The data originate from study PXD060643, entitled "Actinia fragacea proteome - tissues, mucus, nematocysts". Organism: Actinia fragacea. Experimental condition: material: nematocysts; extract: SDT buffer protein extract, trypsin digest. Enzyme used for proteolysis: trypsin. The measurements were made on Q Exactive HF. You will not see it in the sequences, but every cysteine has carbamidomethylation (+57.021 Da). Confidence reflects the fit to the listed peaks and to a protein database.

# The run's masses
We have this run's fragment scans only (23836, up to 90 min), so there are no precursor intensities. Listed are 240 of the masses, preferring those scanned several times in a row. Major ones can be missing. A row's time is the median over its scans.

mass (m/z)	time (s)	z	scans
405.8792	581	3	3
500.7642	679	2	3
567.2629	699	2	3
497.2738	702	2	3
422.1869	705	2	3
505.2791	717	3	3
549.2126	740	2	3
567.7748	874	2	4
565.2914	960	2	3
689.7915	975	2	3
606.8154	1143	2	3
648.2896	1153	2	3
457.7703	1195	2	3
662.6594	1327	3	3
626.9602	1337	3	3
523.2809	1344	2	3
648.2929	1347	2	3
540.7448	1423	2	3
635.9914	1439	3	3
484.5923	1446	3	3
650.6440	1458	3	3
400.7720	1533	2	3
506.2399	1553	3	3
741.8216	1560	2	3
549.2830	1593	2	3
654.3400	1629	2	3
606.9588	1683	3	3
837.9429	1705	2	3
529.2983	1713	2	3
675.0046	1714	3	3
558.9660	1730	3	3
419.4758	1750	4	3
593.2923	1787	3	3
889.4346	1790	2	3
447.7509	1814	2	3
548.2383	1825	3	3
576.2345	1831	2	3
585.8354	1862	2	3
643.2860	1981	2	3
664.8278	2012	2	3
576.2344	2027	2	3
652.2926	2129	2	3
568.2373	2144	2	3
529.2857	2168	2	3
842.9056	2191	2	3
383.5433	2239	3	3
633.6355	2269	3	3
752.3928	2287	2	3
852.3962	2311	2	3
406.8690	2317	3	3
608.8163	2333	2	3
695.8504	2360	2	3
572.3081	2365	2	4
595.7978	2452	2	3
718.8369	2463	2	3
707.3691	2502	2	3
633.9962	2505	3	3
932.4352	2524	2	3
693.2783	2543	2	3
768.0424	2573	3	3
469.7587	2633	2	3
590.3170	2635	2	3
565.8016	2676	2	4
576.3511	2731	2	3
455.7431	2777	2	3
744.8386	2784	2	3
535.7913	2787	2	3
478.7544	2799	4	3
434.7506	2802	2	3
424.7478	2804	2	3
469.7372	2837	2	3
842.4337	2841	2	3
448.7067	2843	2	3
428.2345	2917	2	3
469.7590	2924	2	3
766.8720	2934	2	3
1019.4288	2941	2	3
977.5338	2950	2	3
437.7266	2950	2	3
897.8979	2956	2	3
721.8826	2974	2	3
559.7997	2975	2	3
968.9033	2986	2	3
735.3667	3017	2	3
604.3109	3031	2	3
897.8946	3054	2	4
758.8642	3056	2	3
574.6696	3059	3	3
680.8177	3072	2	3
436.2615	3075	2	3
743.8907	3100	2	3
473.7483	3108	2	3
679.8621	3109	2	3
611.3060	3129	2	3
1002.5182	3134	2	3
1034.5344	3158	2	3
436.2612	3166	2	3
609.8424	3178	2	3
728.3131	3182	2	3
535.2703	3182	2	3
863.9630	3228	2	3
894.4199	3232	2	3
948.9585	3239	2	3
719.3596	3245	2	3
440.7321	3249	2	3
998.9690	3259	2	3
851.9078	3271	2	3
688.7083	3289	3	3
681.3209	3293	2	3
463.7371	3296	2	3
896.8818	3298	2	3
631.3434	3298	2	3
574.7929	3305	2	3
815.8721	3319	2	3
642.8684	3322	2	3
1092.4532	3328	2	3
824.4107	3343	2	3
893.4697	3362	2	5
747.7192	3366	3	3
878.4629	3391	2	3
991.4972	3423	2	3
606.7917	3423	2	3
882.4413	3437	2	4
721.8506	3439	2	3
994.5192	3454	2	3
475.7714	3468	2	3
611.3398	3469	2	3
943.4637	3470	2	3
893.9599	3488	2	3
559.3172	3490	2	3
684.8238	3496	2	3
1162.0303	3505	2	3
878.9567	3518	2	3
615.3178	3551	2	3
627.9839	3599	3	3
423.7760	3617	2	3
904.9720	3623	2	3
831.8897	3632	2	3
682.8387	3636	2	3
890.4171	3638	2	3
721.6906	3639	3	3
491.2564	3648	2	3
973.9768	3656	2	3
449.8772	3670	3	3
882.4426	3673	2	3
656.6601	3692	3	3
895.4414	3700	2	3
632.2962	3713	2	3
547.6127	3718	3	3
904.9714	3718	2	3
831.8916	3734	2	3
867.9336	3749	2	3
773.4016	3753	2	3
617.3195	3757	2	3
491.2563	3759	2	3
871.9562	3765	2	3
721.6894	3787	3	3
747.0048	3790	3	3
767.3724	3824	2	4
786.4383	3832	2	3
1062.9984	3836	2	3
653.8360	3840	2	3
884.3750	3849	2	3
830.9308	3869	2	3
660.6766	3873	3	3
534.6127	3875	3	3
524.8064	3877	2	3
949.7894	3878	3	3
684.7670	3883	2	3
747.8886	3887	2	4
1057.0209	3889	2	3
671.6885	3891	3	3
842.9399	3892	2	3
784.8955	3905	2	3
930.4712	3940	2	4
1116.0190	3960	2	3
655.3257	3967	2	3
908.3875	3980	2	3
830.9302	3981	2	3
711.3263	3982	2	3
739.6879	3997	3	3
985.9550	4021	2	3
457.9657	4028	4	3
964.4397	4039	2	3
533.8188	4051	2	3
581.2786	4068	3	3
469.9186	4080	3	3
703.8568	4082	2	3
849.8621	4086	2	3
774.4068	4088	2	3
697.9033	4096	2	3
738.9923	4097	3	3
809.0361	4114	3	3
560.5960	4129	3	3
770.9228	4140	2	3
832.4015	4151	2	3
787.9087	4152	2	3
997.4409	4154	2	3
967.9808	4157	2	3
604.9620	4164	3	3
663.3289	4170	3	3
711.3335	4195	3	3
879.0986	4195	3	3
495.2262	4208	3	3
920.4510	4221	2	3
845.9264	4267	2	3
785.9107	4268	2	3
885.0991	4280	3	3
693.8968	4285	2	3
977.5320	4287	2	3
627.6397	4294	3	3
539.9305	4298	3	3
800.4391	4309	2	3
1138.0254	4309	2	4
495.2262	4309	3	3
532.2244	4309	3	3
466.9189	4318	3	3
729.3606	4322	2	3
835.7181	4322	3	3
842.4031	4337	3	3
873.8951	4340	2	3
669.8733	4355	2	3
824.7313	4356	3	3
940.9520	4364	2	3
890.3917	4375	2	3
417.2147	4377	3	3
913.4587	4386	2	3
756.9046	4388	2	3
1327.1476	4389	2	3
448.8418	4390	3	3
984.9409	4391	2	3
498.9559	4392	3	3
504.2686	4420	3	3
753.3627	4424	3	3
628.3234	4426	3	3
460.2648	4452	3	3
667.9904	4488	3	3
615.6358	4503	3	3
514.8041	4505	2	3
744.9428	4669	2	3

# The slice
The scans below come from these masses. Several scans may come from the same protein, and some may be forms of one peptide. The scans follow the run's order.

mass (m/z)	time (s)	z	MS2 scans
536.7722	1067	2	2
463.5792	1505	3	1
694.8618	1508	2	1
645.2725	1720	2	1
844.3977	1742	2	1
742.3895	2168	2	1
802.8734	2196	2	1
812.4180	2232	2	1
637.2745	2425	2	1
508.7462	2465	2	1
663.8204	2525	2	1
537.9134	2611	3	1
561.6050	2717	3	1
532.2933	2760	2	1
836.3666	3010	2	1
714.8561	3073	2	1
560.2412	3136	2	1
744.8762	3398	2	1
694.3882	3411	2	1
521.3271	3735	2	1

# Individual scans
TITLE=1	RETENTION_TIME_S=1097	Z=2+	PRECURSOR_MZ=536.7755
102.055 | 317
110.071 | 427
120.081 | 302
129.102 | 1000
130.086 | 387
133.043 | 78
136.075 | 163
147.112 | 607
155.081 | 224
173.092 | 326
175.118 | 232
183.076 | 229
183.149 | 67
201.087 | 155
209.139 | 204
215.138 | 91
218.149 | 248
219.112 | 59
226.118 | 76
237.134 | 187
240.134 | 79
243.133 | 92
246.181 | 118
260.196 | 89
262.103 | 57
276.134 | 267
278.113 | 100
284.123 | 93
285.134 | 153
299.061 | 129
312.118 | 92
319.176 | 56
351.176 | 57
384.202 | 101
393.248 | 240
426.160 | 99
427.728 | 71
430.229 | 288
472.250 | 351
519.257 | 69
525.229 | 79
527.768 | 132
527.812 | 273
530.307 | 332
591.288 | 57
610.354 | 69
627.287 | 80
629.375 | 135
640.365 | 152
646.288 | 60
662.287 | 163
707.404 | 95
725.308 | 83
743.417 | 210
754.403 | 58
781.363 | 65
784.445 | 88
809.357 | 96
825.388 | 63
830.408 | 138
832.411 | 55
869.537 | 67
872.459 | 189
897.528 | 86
Matched peaks: 147.112 = y1 +K, 246.181 = y2 +V, 393.248 = y3 +F, 530.307 = y4 +H, 629.375 = y5 +V, 743.417 = y6 +N, 872.459 = y7 +E, 472.250 = y8^2 +A, 201.087 = b2 +EA, 129.102 = y1-H2O, 130.086 = y1-NH3, 427.728 = y7-H2O^2, 183.076 = b2-H2O, 312.118 = b3-H2O, 426.160 = b4-H2O, 525.229 = b5-H2O, 662.287 = b6-H2O, 809.357 = b7-H2O, 102.055 = a1, 173.092 = a2, 527.768 = precursor-H2O^2, 285.134 = int(HF), 351.176 = int(NVH), 384.202 = int(VHF), 110.071 = immonium H, 120.081 = immonium F
Candidates, best first:
- EAENVHFVK | 0.99
Source protein: heme oxygenase (biliverdin-producing) (LOC116298139, A0A6P8I4I4, Actinia tenebrosa)
Apparently also in the isolation window: HVETEEKNPLPDAK (3+, m/z 536.27): 218.149 = y2, 237.134 = b2, 430.229 = y4, 640.365 = y6, 725.308 = b6, 754.403 = y7

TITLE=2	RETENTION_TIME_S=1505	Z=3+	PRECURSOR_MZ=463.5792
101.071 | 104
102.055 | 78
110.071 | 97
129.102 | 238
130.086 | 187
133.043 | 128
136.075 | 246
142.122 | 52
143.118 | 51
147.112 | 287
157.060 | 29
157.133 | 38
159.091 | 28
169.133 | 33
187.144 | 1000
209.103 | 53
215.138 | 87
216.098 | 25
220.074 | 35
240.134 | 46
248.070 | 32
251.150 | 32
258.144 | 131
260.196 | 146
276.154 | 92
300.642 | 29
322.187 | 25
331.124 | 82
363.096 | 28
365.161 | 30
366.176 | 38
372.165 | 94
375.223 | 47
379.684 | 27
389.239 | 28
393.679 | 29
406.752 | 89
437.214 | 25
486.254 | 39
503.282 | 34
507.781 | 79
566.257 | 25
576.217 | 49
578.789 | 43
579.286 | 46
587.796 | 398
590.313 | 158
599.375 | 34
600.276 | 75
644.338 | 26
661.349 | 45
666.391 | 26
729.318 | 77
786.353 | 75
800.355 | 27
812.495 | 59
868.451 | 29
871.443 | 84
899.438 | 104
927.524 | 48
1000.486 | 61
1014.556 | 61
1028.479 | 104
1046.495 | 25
Matched peaks: 147.112 = y1 +K, 276.154 = y2 +E, 389.239 = y3 +I, 599.375 = y5 +PL, 812.495 = y7 +GR, 406.752 = y7^2, 927.524 = y8 +D, 1014.556 = y9 +S, 507.781 = y9^2, 587.796 = y10^2 +C, 644.338 = y11^2 +I, 215.138 = b2 +TI, 1000.486 = b9, 129.102 = y1-H2O, 130.086 = y1-NH3, 258.144 = y2-H2O, 578.789 = y10-H2O^2, 579.286 = y10-NH3^2, 187.144 = a2, 220.074 = int(CS-CO), 248.070 = int(CS), 363.096 = int(CSD), 102.055 = immonium E, 133.043 = immonium C(cam)
Candidates, best first:
- TICSDGRPLIEK | 0.99
Source protein: heme oxygenase (biliverdin-producing) (LOC116298139, A0A6P8I4I4, Actinia tenebrosa)
Apparently also in the isolation window: YAHLDEASQDIK (3+, m/z 463.89): 260.196 = y2, 372.165 = b3, 375.223 = y3, 503.282 = y4, 590.313 = y5, 600.276 = b5, 661.349 = y6, 729.318 = b6, 800.355 = b7

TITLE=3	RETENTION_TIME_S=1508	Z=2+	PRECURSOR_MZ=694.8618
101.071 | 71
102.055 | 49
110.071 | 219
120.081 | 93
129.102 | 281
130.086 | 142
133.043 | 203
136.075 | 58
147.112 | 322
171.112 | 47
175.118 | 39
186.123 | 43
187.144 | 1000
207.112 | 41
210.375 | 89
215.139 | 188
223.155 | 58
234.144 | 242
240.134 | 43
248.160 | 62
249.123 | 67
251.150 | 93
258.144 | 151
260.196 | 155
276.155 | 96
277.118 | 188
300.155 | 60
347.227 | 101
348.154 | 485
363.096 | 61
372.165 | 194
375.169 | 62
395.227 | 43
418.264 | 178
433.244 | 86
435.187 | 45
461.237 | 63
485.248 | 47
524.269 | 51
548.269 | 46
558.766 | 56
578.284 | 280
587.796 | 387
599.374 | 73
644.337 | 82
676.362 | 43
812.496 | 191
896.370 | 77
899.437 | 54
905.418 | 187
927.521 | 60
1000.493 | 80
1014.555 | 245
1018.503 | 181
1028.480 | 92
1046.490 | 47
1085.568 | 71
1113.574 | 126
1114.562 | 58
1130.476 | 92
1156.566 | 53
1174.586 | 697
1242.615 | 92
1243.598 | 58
Same neutral mass as scan 2, at another charge and at about the same time. Shared peaks include scan 2's y1, y2, y5, y7, y8, y9, y10^2 and y11^2.
Matched peaks: 147.112 = y1 +K, 276.155 = y2 +E, 599.374 = y5 +PLI, 812.496 = y7 +GR, 927.521 = y8 +D, 1014.555 = y9 +S, 1174.586 = y10 +C, 587.796 = y10^2, 644.337 = y11^2 +I, 215.139 = b2 +TI, 375.169 = b3 +C, 1000.493 = b9, 1113.574 = b10 +I, 1242.615 = b11 +E, 129.102 = y1-H2O, 130.086 = y1-NH3, 258.144 = y2-H2O, 1156.566 = y10-H2O, 187.144 = a2, 1085.568 = a10, 363.096 = int(CSD), 102.055 = immonium E, 133.043 = immonium C(cam)
Candidates, best first:
- TICSDGRPLIEK | 0.99
Source protein: heme oxygenase (biliverdin-producing) (LOC116298139, A0A6P8I4I4, Actinia tenebrosa)
Apparently also in the isolation window: YAHLDEASQDIK (2+, m/z 695.34): 260.196 = y2, 372.165 = b3, 485.248 = b4, 905.418 = y8, 1018.503 = y9, 1130.476 = b10

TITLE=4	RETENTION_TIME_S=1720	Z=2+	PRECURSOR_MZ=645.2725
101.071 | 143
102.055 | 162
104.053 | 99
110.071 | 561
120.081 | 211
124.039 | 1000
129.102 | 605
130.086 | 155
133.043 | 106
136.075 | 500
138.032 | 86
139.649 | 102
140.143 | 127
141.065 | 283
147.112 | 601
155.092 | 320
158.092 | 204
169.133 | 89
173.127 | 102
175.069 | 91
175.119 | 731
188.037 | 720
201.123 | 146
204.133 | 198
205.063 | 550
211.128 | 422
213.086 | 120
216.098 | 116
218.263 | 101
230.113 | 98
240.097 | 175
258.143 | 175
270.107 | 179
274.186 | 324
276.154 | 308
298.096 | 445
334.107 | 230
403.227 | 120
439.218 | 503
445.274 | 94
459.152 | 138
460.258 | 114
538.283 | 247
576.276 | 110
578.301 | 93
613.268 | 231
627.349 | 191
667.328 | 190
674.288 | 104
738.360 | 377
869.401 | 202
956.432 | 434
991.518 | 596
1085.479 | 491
Matched peaks: 147.112 = y1 +K, 276.154 = y2 +E, 439.218 = y3 +Y, 538.283 = y4 +V, 667.328 = y5 +E, 738.360 = y6 +A, 869.401 = y7 +M, 956.432 = y8 +S, 1085.479 = y9 +E, 205.063 = b2 +GM[+15.9949], 334.107 = b3 +E, 129.102 = y1-H2O, 130.086 = y1-NH3, 258.143 = y2-H2O, 141.065 = b2-CH4SO, 270.107 = b3-CH4SO, 613.268 = precursor-CH4SO^2, 102.055 = immonium E, 104.053 = immonium M, 136.075 = immonium Y
Candidates, best first:
- GM[+15.9949]ESMAEVYEK | 0.99
Source protein: heme oxygenase (biliverdin-producing) (LOC116298139, A0A6P8I4I4, Actinia tenebrosa)

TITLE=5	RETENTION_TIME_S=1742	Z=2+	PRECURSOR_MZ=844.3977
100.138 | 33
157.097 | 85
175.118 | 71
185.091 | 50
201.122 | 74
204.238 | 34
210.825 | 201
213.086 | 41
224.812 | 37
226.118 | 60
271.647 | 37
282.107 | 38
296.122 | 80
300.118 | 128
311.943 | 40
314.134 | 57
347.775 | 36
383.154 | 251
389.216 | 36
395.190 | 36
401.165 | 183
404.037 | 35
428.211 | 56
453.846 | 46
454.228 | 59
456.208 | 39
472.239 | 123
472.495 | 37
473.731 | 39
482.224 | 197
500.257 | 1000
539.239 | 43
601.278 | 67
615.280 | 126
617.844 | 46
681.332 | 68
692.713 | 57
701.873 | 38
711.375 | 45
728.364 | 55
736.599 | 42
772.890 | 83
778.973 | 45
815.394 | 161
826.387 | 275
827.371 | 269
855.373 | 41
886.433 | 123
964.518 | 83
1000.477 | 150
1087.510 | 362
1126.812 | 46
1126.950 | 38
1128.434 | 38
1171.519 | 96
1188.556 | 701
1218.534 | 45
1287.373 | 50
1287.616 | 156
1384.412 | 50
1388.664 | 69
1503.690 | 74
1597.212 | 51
Matched peaks: 175.118 = y1 +R, 500.257 = y4 +PNN, 615.280 = y5 +D, 728.364 = y6 +I, 815.394 = y7 +S, 886.433 = y8 +A, 1000.477 = y9 +N, 1087.510 = y10 +S, 1188.556 = y11 +T, 1287.616 = y12 +V, 1388.664 = y13 +T, 1503.690 = y14 +D, 185.091 = b2 +SP, 300.118 = b3 +D, 401.165 = b4 +T, 601.278 = b6 +VT, 282.107 = b3-H2O, 383.154 = b4-H2O, 482.224 = b5-H2O, 855.373 = b9-H2O, 1171.519 = b12-NH3, 157.097 = a2, 201.122 = int(TV), 213.086 = int(PD), 296.122 = int(PDT-H2O), 314.134 = int(PDT)
Candidates, best first:
- SPDTVTSNASIDPNNR | 0.99
Source protein: Receptor-type tyrosine-protein phosphatase delta-like (LOC116287937, A0A6P8H289, Actinia tenebrosa)

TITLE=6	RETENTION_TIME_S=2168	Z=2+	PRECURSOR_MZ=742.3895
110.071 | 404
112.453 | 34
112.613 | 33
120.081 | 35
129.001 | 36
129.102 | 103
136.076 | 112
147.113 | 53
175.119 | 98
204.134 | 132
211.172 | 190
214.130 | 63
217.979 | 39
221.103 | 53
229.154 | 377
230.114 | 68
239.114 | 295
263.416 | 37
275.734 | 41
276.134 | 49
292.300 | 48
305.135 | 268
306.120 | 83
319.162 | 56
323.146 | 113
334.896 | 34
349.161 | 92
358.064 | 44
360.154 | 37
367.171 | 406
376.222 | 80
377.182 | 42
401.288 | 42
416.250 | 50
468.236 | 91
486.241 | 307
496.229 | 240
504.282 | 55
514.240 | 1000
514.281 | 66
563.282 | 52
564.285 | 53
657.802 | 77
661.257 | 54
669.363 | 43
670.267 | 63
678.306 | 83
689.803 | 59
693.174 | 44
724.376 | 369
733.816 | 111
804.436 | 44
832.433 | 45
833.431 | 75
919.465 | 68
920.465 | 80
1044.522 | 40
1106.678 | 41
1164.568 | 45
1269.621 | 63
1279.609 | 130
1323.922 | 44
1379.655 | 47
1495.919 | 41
Matched peaks: none
Candidates, best first: not identified

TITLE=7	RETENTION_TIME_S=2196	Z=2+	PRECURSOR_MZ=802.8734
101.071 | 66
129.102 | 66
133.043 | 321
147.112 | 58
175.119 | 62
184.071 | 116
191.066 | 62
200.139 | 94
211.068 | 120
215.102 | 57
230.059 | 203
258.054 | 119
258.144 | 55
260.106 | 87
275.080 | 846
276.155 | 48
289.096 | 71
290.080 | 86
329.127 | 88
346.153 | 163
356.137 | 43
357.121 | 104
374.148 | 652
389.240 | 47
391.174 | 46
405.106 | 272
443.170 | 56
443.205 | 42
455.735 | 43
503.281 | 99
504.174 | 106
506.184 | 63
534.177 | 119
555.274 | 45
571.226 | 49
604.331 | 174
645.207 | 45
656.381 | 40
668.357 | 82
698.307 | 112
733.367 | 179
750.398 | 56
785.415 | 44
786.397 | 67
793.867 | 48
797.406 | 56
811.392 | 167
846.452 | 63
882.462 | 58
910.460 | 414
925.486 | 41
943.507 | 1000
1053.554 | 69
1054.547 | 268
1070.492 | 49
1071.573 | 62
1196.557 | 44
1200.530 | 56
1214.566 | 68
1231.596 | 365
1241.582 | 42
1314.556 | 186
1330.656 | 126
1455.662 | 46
Matched peaks: 147.112 = y1 +K, 276.155 = y2 +E, 389.240 = y3 +L, 503.281 = y4 +N, 604.331 = y5 +T, 733.367 = y6 +E, 846.452 = y7 +I, 943.507 = y8 +P, 1071.573 = y9 +Q, 1231.596 = y10 +C, 1330.656 = y11 +V, 275.080 = b2 +CN, 374.148 = b3 +V, 534.177 = b4 +C, 129.102 = y1-H2O, 258.144 = y2-H2O, 925.486 = y8-H2O, 1053.554 = y9-H2O, 1054.547 = y9-NH3, 1214.566 = y10-NH3, 258.054 = b2-NH3, 356.137 = b3-H2O, 357.121 = b3-NH3, 645.207 = b5-NH3, 133.043 = a1, 346.153 = a3, 506.184 = a4, 793.867 = precursor-H2O^2, 260.106 = int(VC), 289.096 = int(CQ), 555.274 = int(PIETN), 668.357 = int(PIETNL), 101.071 = immonium Q
Candidates, best first:
- CNVCQPIETNLEK | 0.99
Source protein: Uncharacterized protein LOC116301202 (LOC116301202, A0A6P8IGY1, Actinia tenebrosa)

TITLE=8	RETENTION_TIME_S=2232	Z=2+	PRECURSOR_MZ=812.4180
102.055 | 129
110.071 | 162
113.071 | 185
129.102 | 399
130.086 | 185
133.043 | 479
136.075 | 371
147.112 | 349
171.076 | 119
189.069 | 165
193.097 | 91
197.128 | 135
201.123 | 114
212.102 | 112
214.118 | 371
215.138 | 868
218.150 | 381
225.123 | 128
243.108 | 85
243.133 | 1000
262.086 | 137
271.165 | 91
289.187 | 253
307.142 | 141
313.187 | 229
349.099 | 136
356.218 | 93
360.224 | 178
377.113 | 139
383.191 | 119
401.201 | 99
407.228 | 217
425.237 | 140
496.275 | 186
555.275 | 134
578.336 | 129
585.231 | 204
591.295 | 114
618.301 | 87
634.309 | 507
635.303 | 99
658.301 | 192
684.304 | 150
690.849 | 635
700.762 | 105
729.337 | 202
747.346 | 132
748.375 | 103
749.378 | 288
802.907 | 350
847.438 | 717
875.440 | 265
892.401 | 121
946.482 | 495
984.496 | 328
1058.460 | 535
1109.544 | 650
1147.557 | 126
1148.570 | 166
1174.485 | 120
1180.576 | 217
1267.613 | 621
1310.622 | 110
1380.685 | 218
Matched peaks: none
Candidates, best first: unassigned

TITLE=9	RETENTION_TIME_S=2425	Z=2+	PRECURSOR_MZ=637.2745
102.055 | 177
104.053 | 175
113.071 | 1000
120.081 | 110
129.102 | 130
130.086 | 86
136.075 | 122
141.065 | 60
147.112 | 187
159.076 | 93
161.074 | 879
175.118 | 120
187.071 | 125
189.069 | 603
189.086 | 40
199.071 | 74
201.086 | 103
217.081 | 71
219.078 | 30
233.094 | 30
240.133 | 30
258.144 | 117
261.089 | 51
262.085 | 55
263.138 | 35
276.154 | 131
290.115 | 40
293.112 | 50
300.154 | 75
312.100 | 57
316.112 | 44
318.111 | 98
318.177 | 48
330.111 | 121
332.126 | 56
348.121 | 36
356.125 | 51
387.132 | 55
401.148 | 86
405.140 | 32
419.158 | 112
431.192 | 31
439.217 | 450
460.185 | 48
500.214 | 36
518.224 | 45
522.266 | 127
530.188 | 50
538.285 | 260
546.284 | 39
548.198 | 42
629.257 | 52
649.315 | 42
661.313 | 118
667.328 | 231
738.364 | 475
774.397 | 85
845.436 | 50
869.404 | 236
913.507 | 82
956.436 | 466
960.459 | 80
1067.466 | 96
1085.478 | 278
Compared with scan 4, the neutral mass is about 16.00 Da lighter. The peaks in common include scan 4's y2, y3, y4, y5, y6, y7, y8 and y9. Moved by the same mass: that scan's b2 to 189.069, b3 to 318.111.
Matched peaks: 147.112 = y1 +K, 276.154 = y2 +E, 439.217 = y3 +Y, 538.285 = y4 +V, 667.328 = y5 +E, 738.364 = y6 +A, 869.404 = y7 +M, 956.436 = y8 +S, 1085.478 = y9 +E, 189.069 = b2 +GM, 318.111 = b3 +E, 405.140 = b4 +S, 129.102 = y1-H2O, 130.086 = y1-NH3, 258.144 = y2-H2O, 649.315 = y5-H2O, 1067.466 = y9-H2O, 387.132 = b4-H2O, 161.074 = a2, 290.115 = a3, 189.086 = int(ES-CO), 199.071 = int(ES-H2O), 201.086 = int(AE), 217.081 = int(ES), 219.078 = int(SM), 233.094 = int(ME-CO), 261.089 = int(ME), 263.138 = int(VY), 293.112 = int(YE), 300.154 = int(AEV), 330.111 = int(MES-H2O), 332.126 = int(MAE), 348.121 = int(MES), 419.158 = int(ESMA), 431.192 = int(MAEV), 102.055 = immonium E, 104.053 = immonium M, 136.075 = immonium Y
Candidates, best first:
- GMESMAEVYEK | 0.99
Source protein: heme oxygenase (biliverdin-producing) (LOC116298139, A0A6P8I4I4, Actinia tenebrosa)

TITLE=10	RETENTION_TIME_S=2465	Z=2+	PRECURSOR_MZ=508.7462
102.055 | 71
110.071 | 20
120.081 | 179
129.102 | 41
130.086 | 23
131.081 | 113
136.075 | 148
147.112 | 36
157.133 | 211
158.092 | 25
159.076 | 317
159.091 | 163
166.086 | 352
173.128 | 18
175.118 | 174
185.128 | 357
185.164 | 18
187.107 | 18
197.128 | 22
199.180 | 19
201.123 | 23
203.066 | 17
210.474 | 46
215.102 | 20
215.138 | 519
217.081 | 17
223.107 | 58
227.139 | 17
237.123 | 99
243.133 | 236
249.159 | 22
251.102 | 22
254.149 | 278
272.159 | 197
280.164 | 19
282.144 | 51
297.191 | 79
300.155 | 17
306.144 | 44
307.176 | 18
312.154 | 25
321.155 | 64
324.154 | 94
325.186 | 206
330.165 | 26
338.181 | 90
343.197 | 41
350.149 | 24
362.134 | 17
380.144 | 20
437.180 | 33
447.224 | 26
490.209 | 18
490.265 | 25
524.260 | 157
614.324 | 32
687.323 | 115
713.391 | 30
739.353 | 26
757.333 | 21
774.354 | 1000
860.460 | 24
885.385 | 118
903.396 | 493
Matched peaks: 175.118 = y1 +R, 338.181 = y2 +Y, 524.260 = y3 +W, 687.323 = y4 +Y, 774.354 = y5 +S, 903.396 = y6 +E, 243.133 = b2 +IE, 330.165 = b3 +S, 158.092 = y1-NH3, 321.155 = y2-NH3, 757.333 = y5-NH3, 885.385 = y6-H2O, 312.154 = b3-H2O, 215.138 = a2, 217.081 = int(ES), 223.107 = int(SY-CO), 251.102 = int(SY), 350.149 = int(YW), 362.134 = int(ESY-H2O), 380.144 = int(ESY), 437.180 = int(SYW), 102.055 = immonium E, 136.075 = immonium Y, 159.091 = immonium W
Candidates, best first:
- IESYWYR | 0.99
Source protein: heme oxygenase (biliverdin-producing) (LOC116298139, A0A6P8I4I4, Actinia tenebrosa)

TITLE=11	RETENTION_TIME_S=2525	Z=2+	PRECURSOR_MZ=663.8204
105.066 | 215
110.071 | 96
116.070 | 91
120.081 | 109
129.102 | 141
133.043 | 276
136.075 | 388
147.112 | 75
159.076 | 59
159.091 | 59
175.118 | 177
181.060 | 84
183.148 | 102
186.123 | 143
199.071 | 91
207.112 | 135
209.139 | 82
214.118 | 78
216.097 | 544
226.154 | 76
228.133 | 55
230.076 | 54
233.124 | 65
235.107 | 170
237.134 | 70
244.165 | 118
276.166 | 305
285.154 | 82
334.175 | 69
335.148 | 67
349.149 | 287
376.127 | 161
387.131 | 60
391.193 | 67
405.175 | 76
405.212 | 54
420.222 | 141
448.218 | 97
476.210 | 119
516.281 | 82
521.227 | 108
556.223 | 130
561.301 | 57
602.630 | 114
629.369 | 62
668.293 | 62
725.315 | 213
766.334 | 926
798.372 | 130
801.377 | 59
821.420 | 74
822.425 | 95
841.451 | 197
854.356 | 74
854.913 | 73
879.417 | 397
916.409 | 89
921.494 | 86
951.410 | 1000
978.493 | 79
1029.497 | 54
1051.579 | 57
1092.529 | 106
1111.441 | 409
Matched peaks: 175.118 = y1 +R, 276.166 = y2 +T, 391.193 = y3 +D, 335.148 = y5^2 +YD, 766.334 = y6 +P, 879.417 = y7 +L, 978.493 = y8 +V, 1092.529 = y9 +N, 235.107 = b2 +YA, 349.149 = b3 +N, 448.218 = b4 +V, 561.301 = b5 +L, 821.420 = b7 +PY, 207.112 = a2, 420.222 = a4, 285.154 = int(ANV), 136.075 = immonium Y
Candidates, best first:
- YANVLPYDDTR | 0.99
Source protein: Receptor-type tyrosine-protein phosphatase delta-like (LOC116287937, A0A6P8H289, Actinia tenebrosa)

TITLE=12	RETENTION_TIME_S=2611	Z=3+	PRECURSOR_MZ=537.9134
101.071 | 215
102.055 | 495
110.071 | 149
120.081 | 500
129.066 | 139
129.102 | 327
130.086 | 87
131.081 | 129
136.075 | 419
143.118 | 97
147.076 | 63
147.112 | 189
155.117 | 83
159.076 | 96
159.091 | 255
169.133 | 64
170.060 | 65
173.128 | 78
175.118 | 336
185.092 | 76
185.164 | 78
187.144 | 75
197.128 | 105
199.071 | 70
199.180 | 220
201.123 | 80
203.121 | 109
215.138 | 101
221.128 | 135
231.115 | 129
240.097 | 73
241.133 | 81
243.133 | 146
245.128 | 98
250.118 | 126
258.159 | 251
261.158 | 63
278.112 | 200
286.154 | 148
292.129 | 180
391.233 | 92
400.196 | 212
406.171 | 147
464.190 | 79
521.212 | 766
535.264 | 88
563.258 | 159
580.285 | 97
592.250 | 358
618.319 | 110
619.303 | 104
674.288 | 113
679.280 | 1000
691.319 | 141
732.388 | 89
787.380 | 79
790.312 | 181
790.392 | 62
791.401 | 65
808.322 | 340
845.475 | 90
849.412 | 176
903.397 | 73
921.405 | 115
Matched peaks: none
Candidates, best first: no reliable match

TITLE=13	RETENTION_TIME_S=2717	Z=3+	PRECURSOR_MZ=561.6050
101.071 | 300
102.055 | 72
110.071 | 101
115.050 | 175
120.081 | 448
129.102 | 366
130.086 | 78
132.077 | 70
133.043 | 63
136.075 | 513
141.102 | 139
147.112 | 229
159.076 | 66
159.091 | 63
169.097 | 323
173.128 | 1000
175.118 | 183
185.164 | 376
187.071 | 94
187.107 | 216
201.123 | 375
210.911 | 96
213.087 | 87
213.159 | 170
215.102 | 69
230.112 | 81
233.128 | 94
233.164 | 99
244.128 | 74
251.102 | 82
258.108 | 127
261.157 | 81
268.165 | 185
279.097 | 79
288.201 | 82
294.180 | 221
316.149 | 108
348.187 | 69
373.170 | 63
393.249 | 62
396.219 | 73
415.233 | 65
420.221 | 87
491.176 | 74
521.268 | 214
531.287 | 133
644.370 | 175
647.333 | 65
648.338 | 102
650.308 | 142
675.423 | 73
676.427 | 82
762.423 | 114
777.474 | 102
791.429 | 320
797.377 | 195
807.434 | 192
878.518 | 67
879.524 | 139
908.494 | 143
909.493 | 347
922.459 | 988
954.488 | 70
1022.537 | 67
Matched peaks: 175.118 = y1 +R, 420.221 = y4 +SAS, 521.268 = y5 +T, 650.308 = y6 +E, 797.377 = y7 +F, 187.071 = b2 +AD, 258.108 = b3 +A, 159.076 = a2, 230.112 = a3, 101.071 = immonium Q, 102.055 = immonium E, 120.081 = immonium F
Candidates, best first:
- ADALTAGASQFETSASR | 0.90
Source protein: Vesicle-associated membrane protein 3-like (LOC116304659, A0A6P8ITE9, Actinia tenebrosa)

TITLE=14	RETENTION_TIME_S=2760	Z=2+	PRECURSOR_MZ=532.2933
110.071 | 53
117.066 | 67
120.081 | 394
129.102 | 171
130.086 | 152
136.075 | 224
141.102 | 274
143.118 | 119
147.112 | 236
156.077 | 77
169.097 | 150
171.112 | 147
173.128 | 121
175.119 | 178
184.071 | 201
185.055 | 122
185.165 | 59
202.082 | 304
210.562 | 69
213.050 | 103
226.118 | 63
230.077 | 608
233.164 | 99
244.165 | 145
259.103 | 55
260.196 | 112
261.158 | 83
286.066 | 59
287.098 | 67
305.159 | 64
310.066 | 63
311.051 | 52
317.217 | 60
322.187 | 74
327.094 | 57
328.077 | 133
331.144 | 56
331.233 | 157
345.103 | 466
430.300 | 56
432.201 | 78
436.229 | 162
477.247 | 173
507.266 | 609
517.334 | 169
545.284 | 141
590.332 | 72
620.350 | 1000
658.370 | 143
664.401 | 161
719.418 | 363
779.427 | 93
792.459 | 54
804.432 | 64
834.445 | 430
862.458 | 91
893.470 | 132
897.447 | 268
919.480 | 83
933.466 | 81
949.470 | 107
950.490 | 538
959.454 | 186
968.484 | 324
Matched peaks: 147.112 = y1 +K, 260.196 = y2 +L, 331.233 = y3 +A, 430.300 = y4 +V, 517.334 = y5 +S, 664.401 = y6 +F, 779.427 = y7 +D, 893.470 = y8 +N, 950.490 = y9 +G, 171.112 = b2 +IG, 129.102 = y1-H2O, 130.086 = y1-NH3, 933.466 = y9-NH3, 143.118 = a2, 287.098 = int(GND), 120.081 = immonium F
Candidates, best first:
- IGNDFSVALK | 0.99
Source protein: Trans-1,2-dihydrobenzene-1,2-diol dehydrogenase (LOC116289093, A0A6P8HGW7, Actinia tenebrosa)

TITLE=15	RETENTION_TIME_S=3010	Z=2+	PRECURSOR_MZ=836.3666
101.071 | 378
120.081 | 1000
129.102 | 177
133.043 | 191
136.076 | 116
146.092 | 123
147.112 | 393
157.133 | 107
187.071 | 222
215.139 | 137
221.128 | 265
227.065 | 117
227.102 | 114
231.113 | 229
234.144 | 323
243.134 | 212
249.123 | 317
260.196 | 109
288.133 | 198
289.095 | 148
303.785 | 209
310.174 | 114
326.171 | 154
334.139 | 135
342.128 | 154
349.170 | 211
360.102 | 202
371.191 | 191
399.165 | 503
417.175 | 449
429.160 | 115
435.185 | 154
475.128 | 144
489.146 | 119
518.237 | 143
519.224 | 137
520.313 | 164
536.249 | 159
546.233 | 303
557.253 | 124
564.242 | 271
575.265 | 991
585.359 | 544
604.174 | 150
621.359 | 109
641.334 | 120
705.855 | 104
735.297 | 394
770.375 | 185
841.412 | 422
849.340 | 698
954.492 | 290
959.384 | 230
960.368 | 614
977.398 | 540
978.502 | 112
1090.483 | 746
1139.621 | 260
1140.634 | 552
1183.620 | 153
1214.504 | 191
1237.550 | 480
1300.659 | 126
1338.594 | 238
Matched peaks: 147.112 = y1 +K, 234.144 = y2 +S, 349.170 = y3 +D, 575.265 = y5 +PE, 735.297 = y6 +C, 849.340 = y7 +N, 977.398 = y8 +Q, 1090.483 = y9 +I, 1237.550 = y10 +F, 1338.594 = y11 +T, 187.071 = b2 +EG, 334.139 = b3 +F, 435.185 = b4 +T, 129.102 = y1-H2O, 557.253 = y5-H2O, 959.384 = y8-H2O, 960.368 = y8-NH3, 417.175 = b4-H2O, 564.242 = b5-H2O, 221.128 = int(FT-CO), 227.102 = int(PE), 231.113 = int(FT-H2O), 249.123 = int(FT), 342.128 = int(PED), 429.160 = int(PEDS), 101.071 = immonium Q, 120.081 = immonium F, 133.043 = immonium C(cam)
Candidates, best first:
- EGFTFIQNCPEDSK | 0.99
Source protein: Heterogeneous nuclear ribonucleoprotein U-like protein 1 (LOC116303734, A0A6P8IS67, Actinia tenebrosa)

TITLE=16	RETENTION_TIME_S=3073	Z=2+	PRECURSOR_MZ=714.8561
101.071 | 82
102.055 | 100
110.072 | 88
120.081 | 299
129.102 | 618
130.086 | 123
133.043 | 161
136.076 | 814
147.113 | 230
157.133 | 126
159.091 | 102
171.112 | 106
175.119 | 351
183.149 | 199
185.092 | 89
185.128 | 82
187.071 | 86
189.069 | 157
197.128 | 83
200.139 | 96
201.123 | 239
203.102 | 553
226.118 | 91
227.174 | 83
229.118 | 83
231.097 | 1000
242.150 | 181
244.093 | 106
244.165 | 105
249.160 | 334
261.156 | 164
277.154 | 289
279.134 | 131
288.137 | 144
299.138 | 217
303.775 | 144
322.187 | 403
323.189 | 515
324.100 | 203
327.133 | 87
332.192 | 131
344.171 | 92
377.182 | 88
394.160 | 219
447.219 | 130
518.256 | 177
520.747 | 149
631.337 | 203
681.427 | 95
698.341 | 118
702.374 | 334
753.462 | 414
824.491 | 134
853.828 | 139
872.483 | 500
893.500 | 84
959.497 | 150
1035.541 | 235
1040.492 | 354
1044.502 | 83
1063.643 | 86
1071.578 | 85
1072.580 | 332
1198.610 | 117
Matched peaks: 147.113 = y1 +K, 261.156 = y2 +N, 332.192 = y3 +A, 447.219 = y4 +D, 518.256 = y5 +A, 631.337 = y6 +L, 702.374 = y7 +A, 872.483 = y9 +GL, 1035.541 = y10 +Y, 1198.610 = y11 +Y, 231.097 = b2 +TE, 394.160 = b3 +Y, 129.102 = y1-H2O, 130.086 = y1-NH3, 203.102 = a2, 242.150 = int(GLA), 102.055 = immonium E, 136.076 = immonium Y
Candidates, best first:
- TEYYGLALADANK | 0.99
Source protein: protein-serine/threonine phosphatase (LOC116300827, A0A6P8IG40, Actinia tenebrosa)

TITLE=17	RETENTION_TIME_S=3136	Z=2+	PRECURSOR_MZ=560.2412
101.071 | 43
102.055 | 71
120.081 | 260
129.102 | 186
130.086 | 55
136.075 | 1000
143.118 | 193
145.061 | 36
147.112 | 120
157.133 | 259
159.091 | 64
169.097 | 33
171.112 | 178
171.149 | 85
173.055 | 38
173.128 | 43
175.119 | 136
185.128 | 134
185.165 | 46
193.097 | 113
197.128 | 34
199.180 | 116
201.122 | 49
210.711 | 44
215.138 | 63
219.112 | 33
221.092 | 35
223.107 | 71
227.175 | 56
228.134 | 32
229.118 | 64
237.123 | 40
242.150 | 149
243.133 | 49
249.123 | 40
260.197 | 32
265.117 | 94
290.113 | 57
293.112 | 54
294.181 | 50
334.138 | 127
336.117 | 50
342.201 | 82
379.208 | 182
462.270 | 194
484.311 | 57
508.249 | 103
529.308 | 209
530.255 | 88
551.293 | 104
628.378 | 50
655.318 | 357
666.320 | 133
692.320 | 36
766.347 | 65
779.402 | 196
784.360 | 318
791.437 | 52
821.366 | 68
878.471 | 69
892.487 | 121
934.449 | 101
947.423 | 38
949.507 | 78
Matched peaks: 175.119 = y1 +R, 379.208 = y3 +GF, 508.249 = y4 +E, 655.318 = y5 +F, 784.360 = y6 +E, 947.423 = y7 +Y, 173.055 = b2 +DG, 336.117 = b3 +Y, 766.347 = y6-H2O, 145.061 = a2, 334.138 = int(FEG), 102.055 = immonium E, 120.081 = immonium F, 136.075 = immonium Y
Candidates, best first:
- DGYEFEGFR | 0.99
Source protein: Serine/arginine-rich splicing factor 1B-like (LOC116287873, A0A6P8HD20, Actinia tenebrosa)
Apparently also in the isolation window: GIAVLDVNYR (2+, m/z 560.31): 171.112 = b2, 242.150 = b3, 551.293 = y4, 666.320 = y5, 779.402 = y6, 878.471 = y7, 949.507 = y8

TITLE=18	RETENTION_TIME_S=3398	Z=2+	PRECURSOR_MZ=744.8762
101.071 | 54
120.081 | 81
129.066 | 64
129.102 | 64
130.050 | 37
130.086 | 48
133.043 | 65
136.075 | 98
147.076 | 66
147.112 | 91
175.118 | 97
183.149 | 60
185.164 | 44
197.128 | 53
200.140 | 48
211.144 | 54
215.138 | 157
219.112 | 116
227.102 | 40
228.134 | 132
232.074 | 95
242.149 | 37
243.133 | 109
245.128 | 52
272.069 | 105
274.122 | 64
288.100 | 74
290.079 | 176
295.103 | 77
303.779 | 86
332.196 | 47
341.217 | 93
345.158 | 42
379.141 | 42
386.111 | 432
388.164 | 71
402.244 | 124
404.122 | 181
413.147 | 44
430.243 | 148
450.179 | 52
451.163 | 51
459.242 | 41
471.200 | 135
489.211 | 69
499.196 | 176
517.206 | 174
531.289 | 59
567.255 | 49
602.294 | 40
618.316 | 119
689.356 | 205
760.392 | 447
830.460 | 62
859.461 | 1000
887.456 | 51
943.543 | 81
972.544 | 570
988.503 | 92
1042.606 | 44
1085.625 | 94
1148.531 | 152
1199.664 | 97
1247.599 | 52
Matched peaks: 175.118 = y1 +R, 402.244 = y3 +NI, 618.316 = y5 +TD, 689.356 = y6 +A, 760.392 = y7 +A, 859.461 = y8 +V, 972.544 = y9 +I, 1085.625 = y10 +L, 1199.664 = y11 +N, 290.079 = b2 +EC, 404.122 = b3 +N, 517.206 = b4 +L, 272.069 = b2-H2O, 386.111 = b3-H2O, 499.196 = b4-H2O, 489.211 = a4, 200.140 = int(NL-CO), 228.134 = int(NL), 242.149 = int(VAA), 341.217 = int(NLI), 388.164 = int(CNL), 133.043 = immonium C(cam)
Candidates, best first:
- ECNLIVAATDNIR | 0.99
Source protein: Uncharacterized protein LOC116301202 (LOC116301202, A0A6P8IGY1, Actinia tenebrosa)

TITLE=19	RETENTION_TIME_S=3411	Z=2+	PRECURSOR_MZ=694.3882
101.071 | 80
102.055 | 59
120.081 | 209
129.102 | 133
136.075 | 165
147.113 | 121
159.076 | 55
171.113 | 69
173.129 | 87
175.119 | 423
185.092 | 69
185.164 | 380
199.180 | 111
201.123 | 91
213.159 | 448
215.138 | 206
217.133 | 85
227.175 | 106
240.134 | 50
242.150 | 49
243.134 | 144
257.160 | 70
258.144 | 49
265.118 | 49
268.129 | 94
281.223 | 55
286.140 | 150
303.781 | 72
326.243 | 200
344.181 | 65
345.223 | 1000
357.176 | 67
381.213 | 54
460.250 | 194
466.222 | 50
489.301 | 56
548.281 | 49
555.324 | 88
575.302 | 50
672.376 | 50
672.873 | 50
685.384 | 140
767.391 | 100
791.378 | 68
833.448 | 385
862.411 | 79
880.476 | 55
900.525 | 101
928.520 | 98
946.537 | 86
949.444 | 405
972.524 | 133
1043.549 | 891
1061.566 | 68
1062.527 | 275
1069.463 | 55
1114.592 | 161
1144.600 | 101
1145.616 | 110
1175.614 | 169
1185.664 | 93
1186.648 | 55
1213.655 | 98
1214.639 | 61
Matched peaks: none
Candidates, best first: no reliable match

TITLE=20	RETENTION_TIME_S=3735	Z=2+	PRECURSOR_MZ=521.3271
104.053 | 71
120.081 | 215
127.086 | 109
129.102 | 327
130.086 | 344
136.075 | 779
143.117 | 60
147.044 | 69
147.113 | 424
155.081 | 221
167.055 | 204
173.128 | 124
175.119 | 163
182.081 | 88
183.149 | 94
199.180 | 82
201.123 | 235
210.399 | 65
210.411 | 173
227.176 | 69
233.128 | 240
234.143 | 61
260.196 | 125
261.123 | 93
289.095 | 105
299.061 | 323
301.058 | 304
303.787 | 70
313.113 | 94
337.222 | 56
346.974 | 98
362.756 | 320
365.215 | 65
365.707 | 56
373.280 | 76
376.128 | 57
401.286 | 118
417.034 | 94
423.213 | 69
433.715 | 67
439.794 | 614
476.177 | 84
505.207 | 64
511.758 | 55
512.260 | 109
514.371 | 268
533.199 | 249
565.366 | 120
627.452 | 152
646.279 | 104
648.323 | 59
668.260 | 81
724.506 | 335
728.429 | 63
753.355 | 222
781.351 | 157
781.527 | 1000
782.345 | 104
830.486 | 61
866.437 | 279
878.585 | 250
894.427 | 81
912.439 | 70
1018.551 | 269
Matched peaks: 175.119 = y1 +R, 401.286 = y3 +II, 514.371 = y4 +L, 627.452 = y5 +L, 724.506 = y6 +P, 362.756 = y6^2, 781.527 = y7 +G, 878.585 = y8 +P, 439.794 = y8^2, 261.123 = b2 +YP, 233.128 = a2, 365.215 = int(PGPL), 136.075 = immonium Y
Candidates, best first:
- YPGPLLIIR | 0.99
Source protein: Phosphatidylserine lipase ABHD16A-like (LOC116292902, A0A6P8HU10, Actinia tenebrosa)

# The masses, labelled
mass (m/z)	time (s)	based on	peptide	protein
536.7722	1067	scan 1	EAENVHFVK	heme oxygenase (biliverdin-producing) (A0A6P8I4I4)
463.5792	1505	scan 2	TICSDGRPLIEK	heme oxygenase (biliverdin-producing) (A0A6P8I4I4)
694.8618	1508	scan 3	TICSDGRPLIEK	heme oxygenase (biliverdin-producing) (A0A6P8I4I4)
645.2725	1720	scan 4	GM[+15.9949]ESMAEVYEK	heme oxygenase (biliverdin-producing) (A0A6P8I4I4)
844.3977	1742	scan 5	SPDTVTSNASIDPNNR	Receptor-type tyrosine-protein phosphatase delta-like (A0A6P8H289)
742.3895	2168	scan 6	no label	-
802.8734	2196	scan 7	CNVCQPIETNLEK	Uncharacterized protein LOC116301202 (A0A6P8IGY1)
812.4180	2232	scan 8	no label	-
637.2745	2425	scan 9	GMESMAEVYEK	heme oxygenase (biliverdin-producing) (A0A6P8I4I4)
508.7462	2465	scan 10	IESYWYR	heme oxygenase (biliverdin-producing) (A0A6P8I4I4)
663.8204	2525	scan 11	YANVLPYDDTR	Receptor-type tyrosine-protein phosphatase delta-like (A0A6P8H289)
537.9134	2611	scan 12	no label	-
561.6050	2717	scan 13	ADALTAGASQFETSASR	Vesicle-associated membrane protein 3-like (A0A6P8ITE9)
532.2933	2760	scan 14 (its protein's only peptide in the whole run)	IGNDFSVALK	Trans-1,2-dihydrobenzene-1,2-diol dehydrogenase (A0A6P8HGW7) (rests on one peptide)
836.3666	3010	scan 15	EGFTFIQNCPEDSK	Heterogeneous nuclear ribonucleoprotein U-like protein 1 (A0A6P8IS67)
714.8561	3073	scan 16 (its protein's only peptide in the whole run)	TEYYGLALADANK	protein-serine/threonine phosphatase (A0A6P8IG40) (rests on one peptide)
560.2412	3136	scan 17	DGYEFEGFR	Serine/arginine-rich splicing factor 1B-like (A0A6P8HD20)
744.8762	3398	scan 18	ECNLIVAATDNIR	Uncharacterized protein LOC116301202 (A0A6P8IGY1)
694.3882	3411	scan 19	no label	-
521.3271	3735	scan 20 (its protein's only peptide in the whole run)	YPGPLLIIR	Phosphatidylserine lipase ABHD16A-like (A0A6P8HU10) (rests on one peptide)

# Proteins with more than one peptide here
- Scans 1, 2, 3, 4, 9 and 10: 4 peptides of heme oxygenase (biliverdin-producing) (LOC116298139, A0A6P8I4I4, Actinia tenebrosa). These scans cover residues 134-144, 194-205, 253-261 and 268-274 of its 530 residues.
- Scans 5 and 11: 2 peptides of Receptor-type tyrosine-protein phosphatase delta-like (LOC116287937, A0A6P8H289, Actinia tenebrosa). These scans cover residues 456-471 and 765-775 of its 1003 residues.
- Scans 7 and 18: 2 peptides of Uncharacterized protein LOC116301202 (LOC116301202, A0A6P8IGY1, Actinia tenebrosa). These scans cover residues 239-251 and 414-426 of its 431 residues.